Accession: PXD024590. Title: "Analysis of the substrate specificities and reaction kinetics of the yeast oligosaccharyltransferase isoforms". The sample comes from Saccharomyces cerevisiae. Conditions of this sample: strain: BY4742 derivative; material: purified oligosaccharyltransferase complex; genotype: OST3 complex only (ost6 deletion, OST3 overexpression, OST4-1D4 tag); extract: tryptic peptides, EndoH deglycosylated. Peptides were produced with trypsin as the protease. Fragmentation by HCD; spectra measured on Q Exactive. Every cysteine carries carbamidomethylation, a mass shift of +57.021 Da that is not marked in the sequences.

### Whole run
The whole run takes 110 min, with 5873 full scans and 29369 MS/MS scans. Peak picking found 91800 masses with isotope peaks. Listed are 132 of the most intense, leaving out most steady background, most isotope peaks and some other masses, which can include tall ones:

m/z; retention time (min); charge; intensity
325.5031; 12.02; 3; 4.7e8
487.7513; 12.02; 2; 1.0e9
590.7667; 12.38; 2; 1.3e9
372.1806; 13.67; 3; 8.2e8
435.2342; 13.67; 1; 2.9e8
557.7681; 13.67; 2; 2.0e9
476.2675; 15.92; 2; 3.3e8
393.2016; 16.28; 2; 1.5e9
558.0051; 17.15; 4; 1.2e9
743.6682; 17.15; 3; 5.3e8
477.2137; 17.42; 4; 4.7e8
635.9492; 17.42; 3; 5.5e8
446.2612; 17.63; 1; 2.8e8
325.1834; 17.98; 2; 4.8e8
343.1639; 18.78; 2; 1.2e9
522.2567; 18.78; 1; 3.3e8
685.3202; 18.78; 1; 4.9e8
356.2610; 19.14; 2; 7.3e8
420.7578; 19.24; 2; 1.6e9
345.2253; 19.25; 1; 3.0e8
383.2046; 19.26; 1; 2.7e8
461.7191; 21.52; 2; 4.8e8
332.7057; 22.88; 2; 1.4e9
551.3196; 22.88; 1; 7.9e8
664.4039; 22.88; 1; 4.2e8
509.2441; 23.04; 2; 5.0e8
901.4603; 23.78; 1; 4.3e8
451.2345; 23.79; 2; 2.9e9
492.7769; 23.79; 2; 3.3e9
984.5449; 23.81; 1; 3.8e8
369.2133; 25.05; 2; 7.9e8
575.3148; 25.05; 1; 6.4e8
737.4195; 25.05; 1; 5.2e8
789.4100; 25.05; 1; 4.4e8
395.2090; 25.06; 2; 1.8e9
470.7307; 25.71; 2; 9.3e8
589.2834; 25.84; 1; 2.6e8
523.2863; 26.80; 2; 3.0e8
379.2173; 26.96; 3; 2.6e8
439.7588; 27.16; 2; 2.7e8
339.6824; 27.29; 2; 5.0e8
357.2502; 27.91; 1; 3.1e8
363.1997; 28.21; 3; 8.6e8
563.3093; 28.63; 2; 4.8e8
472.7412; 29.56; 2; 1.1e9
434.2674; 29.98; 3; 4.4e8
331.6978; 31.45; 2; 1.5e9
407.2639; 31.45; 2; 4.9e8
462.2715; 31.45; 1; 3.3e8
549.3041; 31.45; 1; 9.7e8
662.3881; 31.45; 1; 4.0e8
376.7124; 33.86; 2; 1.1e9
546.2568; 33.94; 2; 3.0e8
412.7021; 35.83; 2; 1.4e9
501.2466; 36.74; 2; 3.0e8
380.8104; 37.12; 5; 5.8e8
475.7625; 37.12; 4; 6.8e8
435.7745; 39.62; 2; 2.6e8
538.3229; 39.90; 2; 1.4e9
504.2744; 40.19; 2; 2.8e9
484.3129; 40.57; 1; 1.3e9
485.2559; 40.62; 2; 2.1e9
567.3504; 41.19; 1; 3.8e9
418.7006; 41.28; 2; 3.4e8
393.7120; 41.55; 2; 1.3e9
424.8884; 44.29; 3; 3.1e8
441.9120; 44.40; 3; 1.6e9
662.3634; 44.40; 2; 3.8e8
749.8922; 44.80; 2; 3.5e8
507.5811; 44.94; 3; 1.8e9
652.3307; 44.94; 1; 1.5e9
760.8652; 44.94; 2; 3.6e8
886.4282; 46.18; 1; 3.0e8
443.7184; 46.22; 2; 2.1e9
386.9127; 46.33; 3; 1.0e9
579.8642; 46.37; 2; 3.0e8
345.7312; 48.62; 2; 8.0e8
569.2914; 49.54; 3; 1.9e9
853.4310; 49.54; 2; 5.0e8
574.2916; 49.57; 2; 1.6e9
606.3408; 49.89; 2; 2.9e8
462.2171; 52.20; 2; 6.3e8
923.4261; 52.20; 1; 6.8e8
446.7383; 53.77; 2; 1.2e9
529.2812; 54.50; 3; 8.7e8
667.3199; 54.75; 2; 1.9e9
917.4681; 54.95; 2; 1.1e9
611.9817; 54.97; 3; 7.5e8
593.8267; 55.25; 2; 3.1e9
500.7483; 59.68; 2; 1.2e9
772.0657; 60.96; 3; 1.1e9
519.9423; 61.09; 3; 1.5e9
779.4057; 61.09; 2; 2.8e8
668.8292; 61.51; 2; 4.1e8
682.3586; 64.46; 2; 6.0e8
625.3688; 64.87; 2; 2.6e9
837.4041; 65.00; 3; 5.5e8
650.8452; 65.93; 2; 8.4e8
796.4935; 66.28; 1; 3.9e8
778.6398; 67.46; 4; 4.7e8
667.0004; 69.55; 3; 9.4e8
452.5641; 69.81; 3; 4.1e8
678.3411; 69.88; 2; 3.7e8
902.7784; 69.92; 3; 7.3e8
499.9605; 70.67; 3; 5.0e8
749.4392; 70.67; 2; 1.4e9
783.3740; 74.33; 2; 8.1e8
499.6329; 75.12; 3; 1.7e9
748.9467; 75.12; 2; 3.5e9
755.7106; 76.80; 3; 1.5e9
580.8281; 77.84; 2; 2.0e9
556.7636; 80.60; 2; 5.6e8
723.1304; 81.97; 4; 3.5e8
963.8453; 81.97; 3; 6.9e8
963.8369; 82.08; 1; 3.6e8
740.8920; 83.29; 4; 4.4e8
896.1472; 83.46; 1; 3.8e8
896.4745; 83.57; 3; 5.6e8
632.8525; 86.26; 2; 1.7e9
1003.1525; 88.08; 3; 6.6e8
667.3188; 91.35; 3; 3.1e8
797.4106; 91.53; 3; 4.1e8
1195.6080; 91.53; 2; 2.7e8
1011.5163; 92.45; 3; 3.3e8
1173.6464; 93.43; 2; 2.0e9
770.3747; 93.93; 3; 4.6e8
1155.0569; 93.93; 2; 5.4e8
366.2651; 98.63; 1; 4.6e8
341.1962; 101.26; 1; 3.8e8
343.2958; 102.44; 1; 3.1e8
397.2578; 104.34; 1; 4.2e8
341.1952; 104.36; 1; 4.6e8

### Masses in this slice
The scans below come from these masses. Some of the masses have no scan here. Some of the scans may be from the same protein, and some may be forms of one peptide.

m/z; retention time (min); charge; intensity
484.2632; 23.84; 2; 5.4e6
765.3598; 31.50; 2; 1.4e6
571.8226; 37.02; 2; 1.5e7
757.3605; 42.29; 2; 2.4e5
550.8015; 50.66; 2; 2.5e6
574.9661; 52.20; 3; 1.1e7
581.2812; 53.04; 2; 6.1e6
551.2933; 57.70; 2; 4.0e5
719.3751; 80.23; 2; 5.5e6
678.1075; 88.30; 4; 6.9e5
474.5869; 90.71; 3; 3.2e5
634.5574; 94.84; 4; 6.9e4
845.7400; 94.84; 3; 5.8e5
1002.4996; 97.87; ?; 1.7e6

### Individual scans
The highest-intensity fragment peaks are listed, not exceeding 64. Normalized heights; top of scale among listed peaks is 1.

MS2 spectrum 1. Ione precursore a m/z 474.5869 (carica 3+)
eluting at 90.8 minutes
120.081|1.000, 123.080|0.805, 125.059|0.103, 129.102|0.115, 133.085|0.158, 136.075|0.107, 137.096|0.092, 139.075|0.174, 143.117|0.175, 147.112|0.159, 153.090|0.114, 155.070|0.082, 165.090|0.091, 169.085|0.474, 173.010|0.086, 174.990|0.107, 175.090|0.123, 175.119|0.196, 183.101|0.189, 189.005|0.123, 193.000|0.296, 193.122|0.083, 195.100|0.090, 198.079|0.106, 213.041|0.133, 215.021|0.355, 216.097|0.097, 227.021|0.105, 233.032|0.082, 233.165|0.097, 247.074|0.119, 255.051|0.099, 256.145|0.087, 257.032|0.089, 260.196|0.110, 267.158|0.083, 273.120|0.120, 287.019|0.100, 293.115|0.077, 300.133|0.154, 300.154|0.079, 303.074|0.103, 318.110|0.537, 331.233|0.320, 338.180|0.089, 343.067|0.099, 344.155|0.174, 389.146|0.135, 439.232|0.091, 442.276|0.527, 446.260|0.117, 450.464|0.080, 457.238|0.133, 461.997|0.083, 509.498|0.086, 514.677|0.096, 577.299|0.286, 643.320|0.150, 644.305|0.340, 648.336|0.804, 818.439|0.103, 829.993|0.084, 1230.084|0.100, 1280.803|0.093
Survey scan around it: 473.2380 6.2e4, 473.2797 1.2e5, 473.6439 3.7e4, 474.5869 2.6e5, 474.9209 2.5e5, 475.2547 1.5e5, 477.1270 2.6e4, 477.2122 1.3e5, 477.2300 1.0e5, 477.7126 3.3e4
What each peak is: 147.112 (y1+ +K); 260.196 (y2+ +L); 331.233 (y3+ +A); 446.260 (y4+ +D); 577.299 (y5+ +M); 648.336 (y6+ +A); 818.439 (y8+ +GI); 216.097 (b2+ +NT); 273.120 (b3+ +G); 344.155 (b4+ +A); 457.238 (b5+ +L); 129.102 (y1-H2O+); 439.232 (b5-H2O+); 643.320 (b7-H2O+); 644.305 (b7-NH3+); 300.154 (DAL internal); 318.110 (AMD internal); 389.146 (AMDA internal); 120.081 (immonium F)
Proposed peptide: NTGALFGIAMDALK (confidence 99%)
Protein: Putative zinc metalloproteinase YIL108W (YIL108W, P40483)

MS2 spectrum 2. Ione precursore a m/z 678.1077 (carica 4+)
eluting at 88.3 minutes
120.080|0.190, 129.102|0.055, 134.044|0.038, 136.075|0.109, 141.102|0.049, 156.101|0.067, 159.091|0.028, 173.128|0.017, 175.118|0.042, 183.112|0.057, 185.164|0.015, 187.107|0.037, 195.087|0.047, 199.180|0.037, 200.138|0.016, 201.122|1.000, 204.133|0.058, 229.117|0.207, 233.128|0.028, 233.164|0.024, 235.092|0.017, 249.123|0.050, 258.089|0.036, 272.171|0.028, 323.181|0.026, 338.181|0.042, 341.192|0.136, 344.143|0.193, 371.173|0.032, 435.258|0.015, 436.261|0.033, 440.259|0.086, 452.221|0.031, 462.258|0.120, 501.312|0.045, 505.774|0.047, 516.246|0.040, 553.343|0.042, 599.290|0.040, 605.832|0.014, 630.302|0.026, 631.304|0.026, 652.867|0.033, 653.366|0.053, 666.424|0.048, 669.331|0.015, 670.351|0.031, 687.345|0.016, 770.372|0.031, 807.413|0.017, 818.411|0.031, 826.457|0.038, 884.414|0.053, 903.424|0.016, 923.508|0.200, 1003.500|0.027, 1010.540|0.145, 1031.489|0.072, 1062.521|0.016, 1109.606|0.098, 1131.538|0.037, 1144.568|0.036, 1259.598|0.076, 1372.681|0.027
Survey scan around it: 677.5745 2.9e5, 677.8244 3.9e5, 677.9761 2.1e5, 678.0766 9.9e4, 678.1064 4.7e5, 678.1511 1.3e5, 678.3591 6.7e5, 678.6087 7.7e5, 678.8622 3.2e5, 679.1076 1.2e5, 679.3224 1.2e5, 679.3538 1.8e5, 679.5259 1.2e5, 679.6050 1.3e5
What each peak is: 204.133 (y2+ +GK); 341.192 (y3+ +H); 440.259 (y4+ +V); 553.343 (y5+ +I); 666.424 (y6+ +L); 826.457 (y7+ +C); 923.508 (y8+ +P); 462.258 (y8++); 1010.540 (y9+ +S); 505.774 (y9++); 1109.606 (y10+ +V); 229.117 (b2+ +DI); 344.143 (b3+ +D); 129.102 (y1-H2O+); 187.107 (y2-NH3+); 323.181 (y3-H2O+); 201.122 (a2+); 195.087 (HG internal); 258.089 (PC internal); 371.173 (PCL internal); 120.080 (immonium F)
Proposed peptide: DIDLFNLRENEQIVSPCLIVHGK (confidence 99%)
Protein: Putative zinc metalloproteinase YIL108W (YIL108W, P40483)

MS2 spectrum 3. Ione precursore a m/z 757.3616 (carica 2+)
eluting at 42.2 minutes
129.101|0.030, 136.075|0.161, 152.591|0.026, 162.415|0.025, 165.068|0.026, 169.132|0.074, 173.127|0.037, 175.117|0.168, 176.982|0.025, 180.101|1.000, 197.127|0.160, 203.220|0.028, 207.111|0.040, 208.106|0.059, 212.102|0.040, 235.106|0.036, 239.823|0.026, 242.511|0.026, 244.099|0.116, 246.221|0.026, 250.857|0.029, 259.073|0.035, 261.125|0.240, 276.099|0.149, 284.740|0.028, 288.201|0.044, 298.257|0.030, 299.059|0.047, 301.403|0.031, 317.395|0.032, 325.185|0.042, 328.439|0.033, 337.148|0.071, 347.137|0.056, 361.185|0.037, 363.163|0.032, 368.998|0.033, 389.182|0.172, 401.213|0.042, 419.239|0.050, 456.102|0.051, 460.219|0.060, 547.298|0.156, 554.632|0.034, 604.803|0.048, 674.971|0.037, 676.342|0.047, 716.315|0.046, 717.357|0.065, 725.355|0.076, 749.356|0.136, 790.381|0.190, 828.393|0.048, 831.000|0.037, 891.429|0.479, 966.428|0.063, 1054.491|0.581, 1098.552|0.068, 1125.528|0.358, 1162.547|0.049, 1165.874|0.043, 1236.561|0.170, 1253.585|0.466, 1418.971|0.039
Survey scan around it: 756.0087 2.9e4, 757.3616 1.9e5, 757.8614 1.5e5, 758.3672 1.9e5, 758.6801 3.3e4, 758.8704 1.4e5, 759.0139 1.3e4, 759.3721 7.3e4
What each peak is: 175.117 (y1+ +R); 288.201 (y2+ +L); 419.239 (y3+ +M); 547.298 (y4+ +Q); 676.342 (y5+ +E); 790.381 (y6+ +N); 891.429 (y7+ +T); 1054.491 (y8+ +Y); 1125.528 (y9+ +A); 1253.585 (y10+ +Q); 261.125 (b2+ +LM(+15.99)); 389.182 (b3+ +Q); 460.219 (b4+ +A); 1236.561 (y10-NH3+); 197.127 (b2-CH4SO+); 325.185 (b3-CH4SO+); 361.185 (a3+); 725.355 (precursor-CH4SO++); 207.111 (AY-CO internal); 235.106 (AY internal); 276.099 (M(+15.99)Q internal); 347.137 (M(+15.99)QA internal); 363.163 (QAY internal); 136.075 (immonium Y)
Proposed peptide: LM(+15.99)QAYTNEQMLR (confidence 99%)
Protein: Putative zinc metalloproteinase YIL108W (YIL108W, P40483)

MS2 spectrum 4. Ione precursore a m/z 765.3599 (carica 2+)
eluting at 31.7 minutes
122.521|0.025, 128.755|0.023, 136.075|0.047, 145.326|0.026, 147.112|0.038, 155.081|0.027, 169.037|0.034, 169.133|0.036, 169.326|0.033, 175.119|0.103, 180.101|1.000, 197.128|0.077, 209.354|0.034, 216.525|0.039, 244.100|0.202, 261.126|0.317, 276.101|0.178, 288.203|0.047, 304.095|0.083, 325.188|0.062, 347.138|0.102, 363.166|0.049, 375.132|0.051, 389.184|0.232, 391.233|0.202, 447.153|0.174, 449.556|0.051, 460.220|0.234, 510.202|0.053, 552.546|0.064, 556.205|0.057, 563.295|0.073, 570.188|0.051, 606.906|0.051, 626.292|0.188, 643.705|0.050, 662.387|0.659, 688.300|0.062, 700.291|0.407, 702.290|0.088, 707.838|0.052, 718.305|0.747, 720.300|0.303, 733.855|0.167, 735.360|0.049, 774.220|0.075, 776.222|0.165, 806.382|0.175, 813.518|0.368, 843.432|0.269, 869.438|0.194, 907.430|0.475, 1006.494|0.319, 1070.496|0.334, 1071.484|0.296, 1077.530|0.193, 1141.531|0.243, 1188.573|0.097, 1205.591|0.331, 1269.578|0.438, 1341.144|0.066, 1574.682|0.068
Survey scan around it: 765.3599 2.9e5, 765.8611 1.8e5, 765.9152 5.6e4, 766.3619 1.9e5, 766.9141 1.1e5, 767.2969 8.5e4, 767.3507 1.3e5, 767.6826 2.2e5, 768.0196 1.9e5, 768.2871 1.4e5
Compared with scan 3, this peptide measures about 16.00 Da heavier. Shared peaks include that scan's b2+, b3+, b4+, y1+ and y2+. Moved by the same mass: scan 3's y4+ to 563.295, y6+ to 806.382, y7+ to 907.430, y8+ to 1070.496, y9+ to 1141.531.
What each peak is: 175.119 (y1+ +R); 288.203 (y2+ +L); 563.295 (y4+ +QM(+15.99)); 806.382 (y6+ +NE); 907.430 (y7+ +T); 1070.496 (y8+ +Y); 1141.531 (y9+ +A); 1269.578 (y10+ +Q); 261.126 (b2+ +LM(+15.99)); 389.184 (b3+ +Q); 460.220 (b4+ +A); 843.432 (y7-CH4SO+); 1006.494 (y8-CH4SO+); 1077.530 (y9-CH4SO+); 1205.591 (y10-CH4SO+); 626.292 (y10-H2O++); 197.128 (b2-CH4SO+); 325.188 (b3-CH4SO+); 347.138 (M(+15.99)QA internal); 363.166 (QAY internal); 510.202 (M(+15.99)QAY internal); 136.075 (immonium Y)
Proposed peptide: LM(+15.99)QAYTNEQM(+15.99)LR (confidence 99%)
Protein: Putative zinc metalloproteinase YIL108W (YIL108W, P40483)

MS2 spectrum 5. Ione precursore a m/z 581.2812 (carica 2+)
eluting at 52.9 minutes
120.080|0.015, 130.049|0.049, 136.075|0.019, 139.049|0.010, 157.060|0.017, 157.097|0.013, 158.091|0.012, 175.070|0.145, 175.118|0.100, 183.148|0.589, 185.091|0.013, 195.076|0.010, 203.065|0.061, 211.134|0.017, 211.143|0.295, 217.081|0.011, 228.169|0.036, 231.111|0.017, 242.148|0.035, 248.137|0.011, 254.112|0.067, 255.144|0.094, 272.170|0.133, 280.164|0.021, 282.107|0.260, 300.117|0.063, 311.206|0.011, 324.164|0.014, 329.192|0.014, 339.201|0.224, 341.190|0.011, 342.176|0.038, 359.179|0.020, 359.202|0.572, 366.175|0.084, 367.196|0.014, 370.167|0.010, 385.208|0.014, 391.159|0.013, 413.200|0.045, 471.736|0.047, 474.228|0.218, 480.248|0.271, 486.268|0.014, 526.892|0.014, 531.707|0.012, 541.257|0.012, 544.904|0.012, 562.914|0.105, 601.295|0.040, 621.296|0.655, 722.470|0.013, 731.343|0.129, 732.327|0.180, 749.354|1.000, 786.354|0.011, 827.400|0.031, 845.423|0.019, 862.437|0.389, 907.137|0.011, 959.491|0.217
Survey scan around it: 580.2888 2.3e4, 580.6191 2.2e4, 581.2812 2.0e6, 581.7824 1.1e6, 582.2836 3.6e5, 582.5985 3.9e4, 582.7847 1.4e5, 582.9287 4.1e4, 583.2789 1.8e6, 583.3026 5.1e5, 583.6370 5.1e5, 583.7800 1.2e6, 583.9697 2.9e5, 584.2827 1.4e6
What each peak is: 175.118 (y1+ +R); 272.170 (y2+ +P); 359.202 (y3+ +S); 474.228 (y4+ +D); 621.296 (y5+ +F); 749.354 (y6+ +Q); 862.437 (y7+ +L); 959.491 (y8+ +P); 480.248 (y8++); 203.065 (b2+ +DS); 300.117 (b3+ +P); 413.200 (b4+ +L); 541.257 (b5+ +Q); 158.091 (y1-NH3+); 255.144 (y2-NH3+); 341.190 (y3-H2O+); 342.176 (y3-NH3+); 731.343 (y6-H2O+); 732.327 (y6-NH3+); 366.175 (y6-H2O++); 471.736 (y8-NH3++); 282.107 (b3-H2O+); 175.070 (a2+); 385.208 (a4+); 157.097 (SP-CO internal); 183.148 (PL-CO internal); 185.091 (SP internal); 211.143 (PL internal); 242.148 (LQ internal); 339.201 (PLQ internal); 391.159 (QFD internal); 486.268 (PLQF internal); 601.295 (PLQFD internal); 120.080 (immonium F)
Proposed peptide: DSPLQFDSPR (confidence 99%)
Protein: Putative zinc metalloproteinase YIL108W (YIL108W, P40483)

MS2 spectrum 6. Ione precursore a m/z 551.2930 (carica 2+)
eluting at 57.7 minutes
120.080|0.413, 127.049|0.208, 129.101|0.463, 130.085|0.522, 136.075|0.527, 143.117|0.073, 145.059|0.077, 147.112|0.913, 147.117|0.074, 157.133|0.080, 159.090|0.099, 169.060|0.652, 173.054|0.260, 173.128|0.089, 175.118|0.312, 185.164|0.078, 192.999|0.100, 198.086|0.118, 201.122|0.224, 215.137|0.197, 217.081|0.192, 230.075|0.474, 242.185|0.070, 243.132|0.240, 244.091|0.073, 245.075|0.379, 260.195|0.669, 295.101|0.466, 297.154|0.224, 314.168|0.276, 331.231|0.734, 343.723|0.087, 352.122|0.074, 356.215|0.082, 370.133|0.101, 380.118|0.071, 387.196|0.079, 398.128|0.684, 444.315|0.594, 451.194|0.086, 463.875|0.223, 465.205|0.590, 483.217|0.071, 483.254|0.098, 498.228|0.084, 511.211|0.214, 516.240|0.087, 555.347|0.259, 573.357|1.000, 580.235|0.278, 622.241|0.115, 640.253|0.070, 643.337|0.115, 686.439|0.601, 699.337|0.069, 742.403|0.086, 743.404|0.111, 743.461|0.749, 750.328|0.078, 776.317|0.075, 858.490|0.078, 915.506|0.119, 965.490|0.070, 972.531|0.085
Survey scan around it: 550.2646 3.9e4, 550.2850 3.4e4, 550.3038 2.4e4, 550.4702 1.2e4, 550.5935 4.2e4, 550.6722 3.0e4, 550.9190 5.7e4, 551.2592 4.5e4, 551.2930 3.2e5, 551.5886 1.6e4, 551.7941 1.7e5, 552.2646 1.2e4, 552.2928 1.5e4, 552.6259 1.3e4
What each peak is: 147.112 (y1+ +K); 260.195 (y2+ +I); 331.231 (y3+ +A); 444.315 (y4+ +L); 573.357 (y5+ +E); 686.439 (y6+ +L); 343.723 (y6++); 743.461 (y7+ +G); 858.490 (y8+ +N(+0.98)); 915.506 (y9+ +G); 972.531 (y10+ +G); 244.091 (b3+ +EGG); 129.101 (y1-H2O+); 130.085 (y1-NH3+); 242.185 (y2-H2O+); 555.347 (y5-H2O+); 169.060 (b2-H2O+); 398.128 (b5-H2O+); 511.211 (b6-H2O+); 640.253 (b7-H2O+); 145.059 (GN(+0.98)-CO internal); 173.054 (GN(+0.98) internal); 215.137 (LE-CO internal); 230.075 (GGN(+0.98) internal); 243.132 (LE internal); 314.168 (ELA internal); 356.215 (LEL internal)
Proposed peptide: EGGN(+0.98)GLELAIK (confidence 98%)
Protein: Putative zinc metalloproteinase YIL108W (YIL108W, P40483)

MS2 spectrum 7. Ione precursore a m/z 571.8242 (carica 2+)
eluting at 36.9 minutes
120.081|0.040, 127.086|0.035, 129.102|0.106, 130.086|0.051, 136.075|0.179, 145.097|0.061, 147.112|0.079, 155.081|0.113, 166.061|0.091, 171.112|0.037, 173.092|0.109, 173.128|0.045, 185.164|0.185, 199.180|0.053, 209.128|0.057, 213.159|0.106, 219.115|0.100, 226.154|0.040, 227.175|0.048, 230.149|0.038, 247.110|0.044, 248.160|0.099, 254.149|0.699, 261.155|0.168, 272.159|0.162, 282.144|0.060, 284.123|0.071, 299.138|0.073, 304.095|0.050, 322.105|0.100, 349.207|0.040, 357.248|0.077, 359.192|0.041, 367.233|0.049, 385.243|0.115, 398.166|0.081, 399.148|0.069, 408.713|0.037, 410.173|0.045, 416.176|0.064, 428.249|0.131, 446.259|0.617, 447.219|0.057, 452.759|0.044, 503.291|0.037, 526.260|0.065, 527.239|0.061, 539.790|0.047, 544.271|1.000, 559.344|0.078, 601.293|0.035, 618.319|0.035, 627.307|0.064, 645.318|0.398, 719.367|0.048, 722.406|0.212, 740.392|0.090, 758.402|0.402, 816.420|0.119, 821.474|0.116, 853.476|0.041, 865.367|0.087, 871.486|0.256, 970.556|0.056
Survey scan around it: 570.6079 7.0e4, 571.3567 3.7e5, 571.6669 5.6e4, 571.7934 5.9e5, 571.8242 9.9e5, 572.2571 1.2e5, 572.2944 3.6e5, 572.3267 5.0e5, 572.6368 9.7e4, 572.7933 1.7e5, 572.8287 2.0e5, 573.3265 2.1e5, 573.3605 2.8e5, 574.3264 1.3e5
What each peak is: 147.112 (y1+ +K); 261.155 (y2+ +N); 447.219 (y4+ +GE); 544.271 (y5+ +P); 645.318 (y6+ +T); 758.402 (y7+ +L); 871.486 (y8+ +I); 970.556 (y9+ +V); 173.092 (b2+ +AT); 272.159 (b3+ +V); 385.243 (b4+ +I); 129.102 (y1-H2O+); 130.086 (y1-NH3+); 526.260 (y5-H2O+); 527.239 (y5-NH3+); 627.307 (y6-H2O+); 740.392 (y7-H2O+); 853.476 (y8-H2O+); 155.081 (b2-H2O+); 254.149 (b3-H2O+); 367.233 (b4-H2O+); 145.097 (a2+); 357.248 (a4+); 185.164 (VI-CO internal); 199.180 (IL-CO internal); 213.159 (VI internal); 227.175 (IL internal); 284.123 (PGE internal); 398.166 (PGEN internal)
Proposed peptide: ATVILTPGENK (confidence 99%)
Protein: Putative zinc metalloproteinase YIL108W (YIL108W, P40483)

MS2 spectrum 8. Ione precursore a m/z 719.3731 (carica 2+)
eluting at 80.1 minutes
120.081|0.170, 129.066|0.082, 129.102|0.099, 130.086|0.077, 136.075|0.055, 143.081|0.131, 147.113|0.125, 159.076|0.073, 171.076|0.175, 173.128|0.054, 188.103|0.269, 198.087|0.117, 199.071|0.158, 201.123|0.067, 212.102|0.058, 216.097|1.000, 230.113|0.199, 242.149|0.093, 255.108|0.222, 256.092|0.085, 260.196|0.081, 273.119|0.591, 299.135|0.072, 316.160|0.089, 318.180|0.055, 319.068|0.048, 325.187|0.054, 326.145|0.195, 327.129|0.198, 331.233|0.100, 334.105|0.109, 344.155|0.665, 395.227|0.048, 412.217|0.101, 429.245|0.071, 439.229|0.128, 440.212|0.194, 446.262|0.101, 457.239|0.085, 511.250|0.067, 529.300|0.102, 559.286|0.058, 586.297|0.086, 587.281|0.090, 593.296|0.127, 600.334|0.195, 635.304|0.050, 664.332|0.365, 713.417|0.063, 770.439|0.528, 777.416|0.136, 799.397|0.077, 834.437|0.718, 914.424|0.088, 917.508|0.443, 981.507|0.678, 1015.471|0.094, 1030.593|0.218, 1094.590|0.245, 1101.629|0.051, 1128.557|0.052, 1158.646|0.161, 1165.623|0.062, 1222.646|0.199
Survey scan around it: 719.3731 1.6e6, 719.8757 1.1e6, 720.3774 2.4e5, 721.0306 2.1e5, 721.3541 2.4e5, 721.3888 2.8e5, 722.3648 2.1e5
Relative to scan 1, the neutral mass is about 15.99 Da heavier. Shared peaks include scan 1's b2+, b3+, b4+, b5+, y1+, y2+, y3+ and y4+. Shifted by that mass: that scan's y5+ to 593.296, y6+ to 664.332, y8+ to 834.437.
What each peak is: 147.113 (y1+ +K); 260.196 (y2+ +L); 331.233 (y3+ +A); 446.262 (y4+ +D); 593.296 (y5+ +M(+15.99)); 664.332 (y6+ +A); 777.416 (y7+ +I); 834.437 (y8+ +G); 981.507 (y9+ +F); 1094.590 (y10+ +L); 1165.623 (y11+ +A); 1222.646 (y12+ +G); 216.097 (b2+ +NT); 273.119 (b3+ +G); 344.155 (b4+ +A); 457.239 (b5+ +L); 129.102 (y1-H2O+); 130.086 (y1-NH3+); 529.300 (y5-CH4SO+); 600.334 (y6-CH4SO+); 713.417 (y7-CH4SO+); 770.439 (y8-CH4SO+); 917.508 (y9-CH4SO+); 1030.593 (y10-CH4SO+); 1101.629 (y11-CH4SO+); 1158.646 (y12-CH4SO+); 198.087 (b2-H2O+); 199.071 (b2-NH3+); 255.108 (b3-H2O+); 256.092 (b3-NH3+); 326.145 (b4-H2O+); 327.129 (b4-NH3+); 439.229 (b5-H2O+); 440.212 (b5-NH3+); 586.297 (b6-H2O+); 587.281 (b6-NH3+); 188.103 (a2+); 316.160 (a4+); 429.245 (a5+); 129.066 (GA internal); 159.076 (TG internal); 212.102 (TGA-H2O internal); 230.113 (TGA internal); 242.149 (GAL internal); 318.180 (LFG internal); 334.105 (AM(+15.99)D internal); 120.081 (immonium F)
Proposed peptide: NTGALFGIAM(+15.99)DALK (confidence 99%)
Protein: Putative zinc metalloproteinase YIL108W (YIL108W, P40483)

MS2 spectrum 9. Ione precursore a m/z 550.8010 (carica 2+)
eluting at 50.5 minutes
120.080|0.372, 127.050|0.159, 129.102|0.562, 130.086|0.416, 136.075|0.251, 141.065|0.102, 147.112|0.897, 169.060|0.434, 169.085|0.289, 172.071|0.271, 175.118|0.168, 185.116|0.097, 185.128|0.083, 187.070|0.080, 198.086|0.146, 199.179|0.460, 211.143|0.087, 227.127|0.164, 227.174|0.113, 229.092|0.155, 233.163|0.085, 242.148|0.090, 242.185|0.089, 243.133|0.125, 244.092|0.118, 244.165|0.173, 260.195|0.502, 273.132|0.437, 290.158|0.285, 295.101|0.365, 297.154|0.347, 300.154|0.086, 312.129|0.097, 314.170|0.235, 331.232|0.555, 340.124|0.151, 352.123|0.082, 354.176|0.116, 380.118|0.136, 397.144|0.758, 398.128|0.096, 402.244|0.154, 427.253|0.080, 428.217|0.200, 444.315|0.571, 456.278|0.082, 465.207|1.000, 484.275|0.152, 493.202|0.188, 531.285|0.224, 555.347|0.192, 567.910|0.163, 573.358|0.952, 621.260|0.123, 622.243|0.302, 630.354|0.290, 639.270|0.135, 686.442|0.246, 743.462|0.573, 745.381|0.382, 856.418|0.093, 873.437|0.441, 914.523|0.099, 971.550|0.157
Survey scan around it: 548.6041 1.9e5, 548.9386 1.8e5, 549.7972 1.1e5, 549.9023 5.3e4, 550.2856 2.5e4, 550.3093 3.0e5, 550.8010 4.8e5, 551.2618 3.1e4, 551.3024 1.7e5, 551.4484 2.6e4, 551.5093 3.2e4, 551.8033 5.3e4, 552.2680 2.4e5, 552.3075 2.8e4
Against scan 6, this peptide measures about 0.98 Da lighter. Shared peaks include scan 6's b3+, y1+, y2+, y3+, y4+, y5+, y6+ and y7+. Shifted by that mass: that scan's y9+ to 914.523, y10+ to 971.550.
What each peak is: 147.112 (y1+ +K); 260.195 (y2+ +I); 331.232 (y3+ +A); 444.315 (y4+ +L); 573.358 (y5+ +E); 686.442 (y6+ +L); 743.462 (y7+ +G); 914.523 (y9+ +GN); 971.550 (y10+ +G); 187.070 (b2+ +EG); 244.092 (b3+ +G); 129.102 (y1-H2O+); 130.086 (y1-NH3+); 242.185 (y2-H2O+); 555.347 (y5-H2O+); 169.060 (b2-H2O+); 340.124 (b4-H2O+); 397.144 (b5-H2O+); 398.128 (b5-NH3+); 639.270 (b7-H2O+); 172.071 (GN internal); 185.128 (LA internal); 229.092 (GGN internal); 243.133 (LE internal); 300.154 (GLE internal); 314.170 (ELA internal); 427.253 (LELA internal)
Proposed peptide: EGGNGLELAIK (confidence 99%)
Protein: Putative zinc metalloproteinase YIL108W (YIL108W, P40483)

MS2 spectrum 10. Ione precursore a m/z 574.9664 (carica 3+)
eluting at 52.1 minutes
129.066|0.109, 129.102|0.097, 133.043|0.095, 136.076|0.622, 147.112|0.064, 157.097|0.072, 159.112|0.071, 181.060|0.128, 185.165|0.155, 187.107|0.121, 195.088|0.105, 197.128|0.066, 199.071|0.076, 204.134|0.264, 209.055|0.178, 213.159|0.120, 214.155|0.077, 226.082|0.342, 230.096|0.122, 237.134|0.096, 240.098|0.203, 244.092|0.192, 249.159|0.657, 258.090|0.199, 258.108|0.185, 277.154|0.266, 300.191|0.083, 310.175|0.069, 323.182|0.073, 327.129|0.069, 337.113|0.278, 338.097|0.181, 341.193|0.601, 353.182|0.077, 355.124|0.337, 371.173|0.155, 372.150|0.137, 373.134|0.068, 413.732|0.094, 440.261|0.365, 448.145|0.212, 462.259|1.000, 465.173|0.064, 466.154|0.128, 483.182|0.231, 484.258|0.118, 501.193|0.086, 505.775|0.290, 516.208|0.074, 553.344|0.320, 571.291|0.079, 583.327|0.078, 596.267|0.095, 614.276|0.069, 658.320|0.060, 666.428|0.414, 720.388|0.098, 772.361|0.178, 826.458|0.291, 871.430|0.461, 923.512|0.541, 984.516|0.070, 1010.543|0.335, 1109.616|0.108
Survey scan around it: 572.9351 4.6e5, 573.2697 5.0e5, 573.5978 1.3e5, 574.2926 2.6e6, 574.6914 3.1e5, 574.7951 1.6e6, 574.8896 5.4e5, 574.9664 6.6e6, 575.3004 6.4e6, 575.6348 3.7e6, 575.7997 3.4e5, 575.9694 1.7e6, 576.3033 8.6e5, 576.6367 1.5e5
Relative to scan 2, this peptide measures about 986.52 Da lighter. Shared peaks include scan 2's y5+, y6+, y7+, y8+, y8++, y9+, y9++ and y10+.
What each peak is: 147.112 (y1+ +K); 204.134 (y2+ +G); 341.193 (y3+ +H); 440.261 (y4+ +V); 553.344 (y5+ +I); 666.428 (y6+ +L); 826.458 (y7+ +C); 413.732 (y7++); 923.512 (y8+ +P); 462.259 (y8++); 1010.543 (y9+ +S); 505.775 (y9++); 1109.616 (y10+ +V); 244.092 (b2+ +EN); 373.134 (b3+ +E); 501.193 (b4+ +Q); 614.276 (b5+ +I); 129.102 (y1-H2O+); 187.107 (y2-NH3+); 323.182 (y3-H2O+); 226.082 (b2-H2O+); 355.124 (b3-H2O+); 483.182 (b4-H2O+); 596.267 (b5-H2O+); 185.165 (IV-CO internal); 195.088 (HG internal); 213.159 (IV internal); 230.096 (PC-CO internal); 237.134 (VH internal); 240.098 (EQ-H2O internal); 258.090 (PC internal); 258.108 (EQ internal); 300.191 (IVS internal); 371.173 (PCL internal); 372.150 (NEQ internal); 484.258 (PCLI internal); 583.327 (PCLIV internal); 720.388 (PCLIVH internal); 133.043 (immonium C(cam))
Proposed peptide: ENEQIVSPCLIVHGK (confidence 99%)
Protein: Putative zinc metalloproteinase YIL108W (YIL108W, P40483)
Probable second peptide in the scan: YLVNNSFYK, charge 2, m/z 574.29; its peaks: 277.154 (b2+); 310.175 (y2+); 658.320 (y5+); 772.361 (y6+); 871.430 (y7+); 984.516 (y8+)

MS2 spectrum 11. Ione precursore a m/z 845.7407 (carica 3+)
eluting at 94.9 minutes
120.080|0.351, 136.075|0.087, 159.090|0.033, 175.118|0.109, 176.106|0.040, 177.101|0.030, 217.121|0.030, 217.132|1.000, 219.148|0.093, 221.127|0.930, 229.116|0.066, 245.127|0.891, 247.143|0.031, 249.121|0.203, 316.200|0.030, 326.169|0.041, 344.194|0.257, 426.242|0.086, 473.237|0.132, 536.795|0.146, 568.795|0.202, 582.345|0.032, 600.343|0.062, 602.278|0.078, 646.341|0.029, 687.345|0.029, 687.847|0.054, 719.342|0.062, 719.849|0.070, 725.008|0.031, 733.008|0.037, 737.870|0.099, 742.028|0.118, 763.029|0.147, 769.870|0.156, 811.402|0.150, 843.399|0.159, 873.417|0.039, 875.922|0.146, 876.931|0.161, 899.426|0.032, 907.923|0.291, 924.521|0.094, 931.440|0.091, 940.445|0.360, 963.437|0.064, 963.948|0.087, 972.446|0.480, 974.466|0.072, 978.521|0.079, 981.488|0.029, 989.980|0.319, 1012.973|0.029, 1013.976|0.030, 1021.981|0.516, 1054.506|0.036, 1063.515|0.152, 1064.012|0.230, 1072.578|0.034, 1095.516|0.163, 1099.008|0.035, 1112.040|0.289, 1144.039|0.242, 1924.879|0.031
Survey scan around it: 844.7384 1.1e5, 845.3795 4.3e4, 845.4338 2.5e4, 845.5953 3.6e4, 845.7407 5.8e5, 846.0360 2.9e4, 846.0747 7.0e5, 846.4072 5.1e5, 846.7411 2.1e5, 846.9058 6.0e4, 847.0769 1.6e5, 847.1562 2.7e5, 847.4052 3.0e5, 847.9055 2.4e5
What each peak is: 175.118 (y1+ +R); 646.341 (y5+); 568.795 (y9++); 719.342 (y11++ +WD); 769.870 (y12++ +T); 843.399 (y13++ +F); 907.923 (y14++ +E); 972.446 (y15++ +E); 1021.981 (y16++ +V); 1095.516 (y17++ +F); 1144.039 (y18++ +P); 763.029 (y18+++); 249.121 (b2+ +TF); 426.242 (y4-CH4SO+); 582.345 (y5-CH4SO+); 1072.578 (y9-CH4SO+); 536.795 (y9-CH4SO++); 687.345 (y11-CH4SO++); 737.870 (y12-CH4SO++); 811.402 (y13-CH4SO++); 875.922 (y14-CH4SO++); 940.445 (y15-CH4SO++); 963.437 (y15-H2O++); 989.980 (y16-CH4SO++); 1012.973 (y16-H2O++); 1063.515 (y17-CH4SO++); 1112.040 (y18-CH4SO++); 1099.008 (b18-NH3++); 221.127 (a2+); 217.132 (FP-CO internal); 219.148 (FV-CO internal); 229.116 (VE internal); 245.127 (FP internal); 247.143 (FV internal); 344.194 (PFV internal); 473.237 (PFVE internal); 602.278 (PFVEE internal); 120.080 (immonium F); 159.090 (immonium W); 719.849 (y11++ iso1); 963.948 (y15-H2O++ iso1); 1064.012 (y17-CH4SO++ iso1)
Proposed peptide: TFPFVEEFTWDTLFERPAM(+15.99)R (confidence 99%)
Protein: Putative zinc metalloproteinase YIL108W (YIL108W, P40483)

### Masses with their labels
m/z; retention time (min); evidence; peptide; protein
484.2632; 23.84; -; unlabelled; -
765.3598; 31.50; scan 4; LM(+15.99)QAYTNEQM(+15.99)LR; YIL108W
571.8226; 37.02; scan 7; ATVILTPGENK; YIL108W
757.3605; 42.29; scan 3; LM(+15.99)QAYTNEQMLR; YIL108W
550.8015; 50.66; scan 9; EGGNGLELAIK; YIL108W
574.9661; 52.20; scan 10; ENEQIVSPCLIVHGK; YIL108W
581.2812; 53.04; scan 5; DSPLQFDSPR; YIL108W
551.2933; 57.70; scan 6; EGGN(+0.98)GLELAIK; YIL108W
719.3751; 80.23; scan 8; NTGALFGIAM(+15.99)DALK; YIL108W
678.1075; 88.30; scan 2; DIDLFNLRENEQIVSPCLIVHGK; YIL108W
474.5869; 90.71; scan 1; NTGALFGIAMDALK; YIL108W
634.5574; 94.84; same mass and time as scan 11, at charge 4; TFPFVEEFTWDTLFERPAM(+15.99)R; YIL108W
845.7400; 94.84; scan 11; TFPFVEEFTWDTLFERPAM(+15.99)R; YIL108W
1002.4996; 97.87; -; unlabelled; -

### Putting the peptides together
- Scans 1, 2, 3, 4, 5, 6, 7, 8, 9, 10 and 11: 8 peptides of Putative zinc metalloproteinase YIL108W (YIL108W, P40483). These scans cover residues 6-28, 59-69, 104-113, 119-129, 137-148, 155-174 and 205-218 of its 696 residues.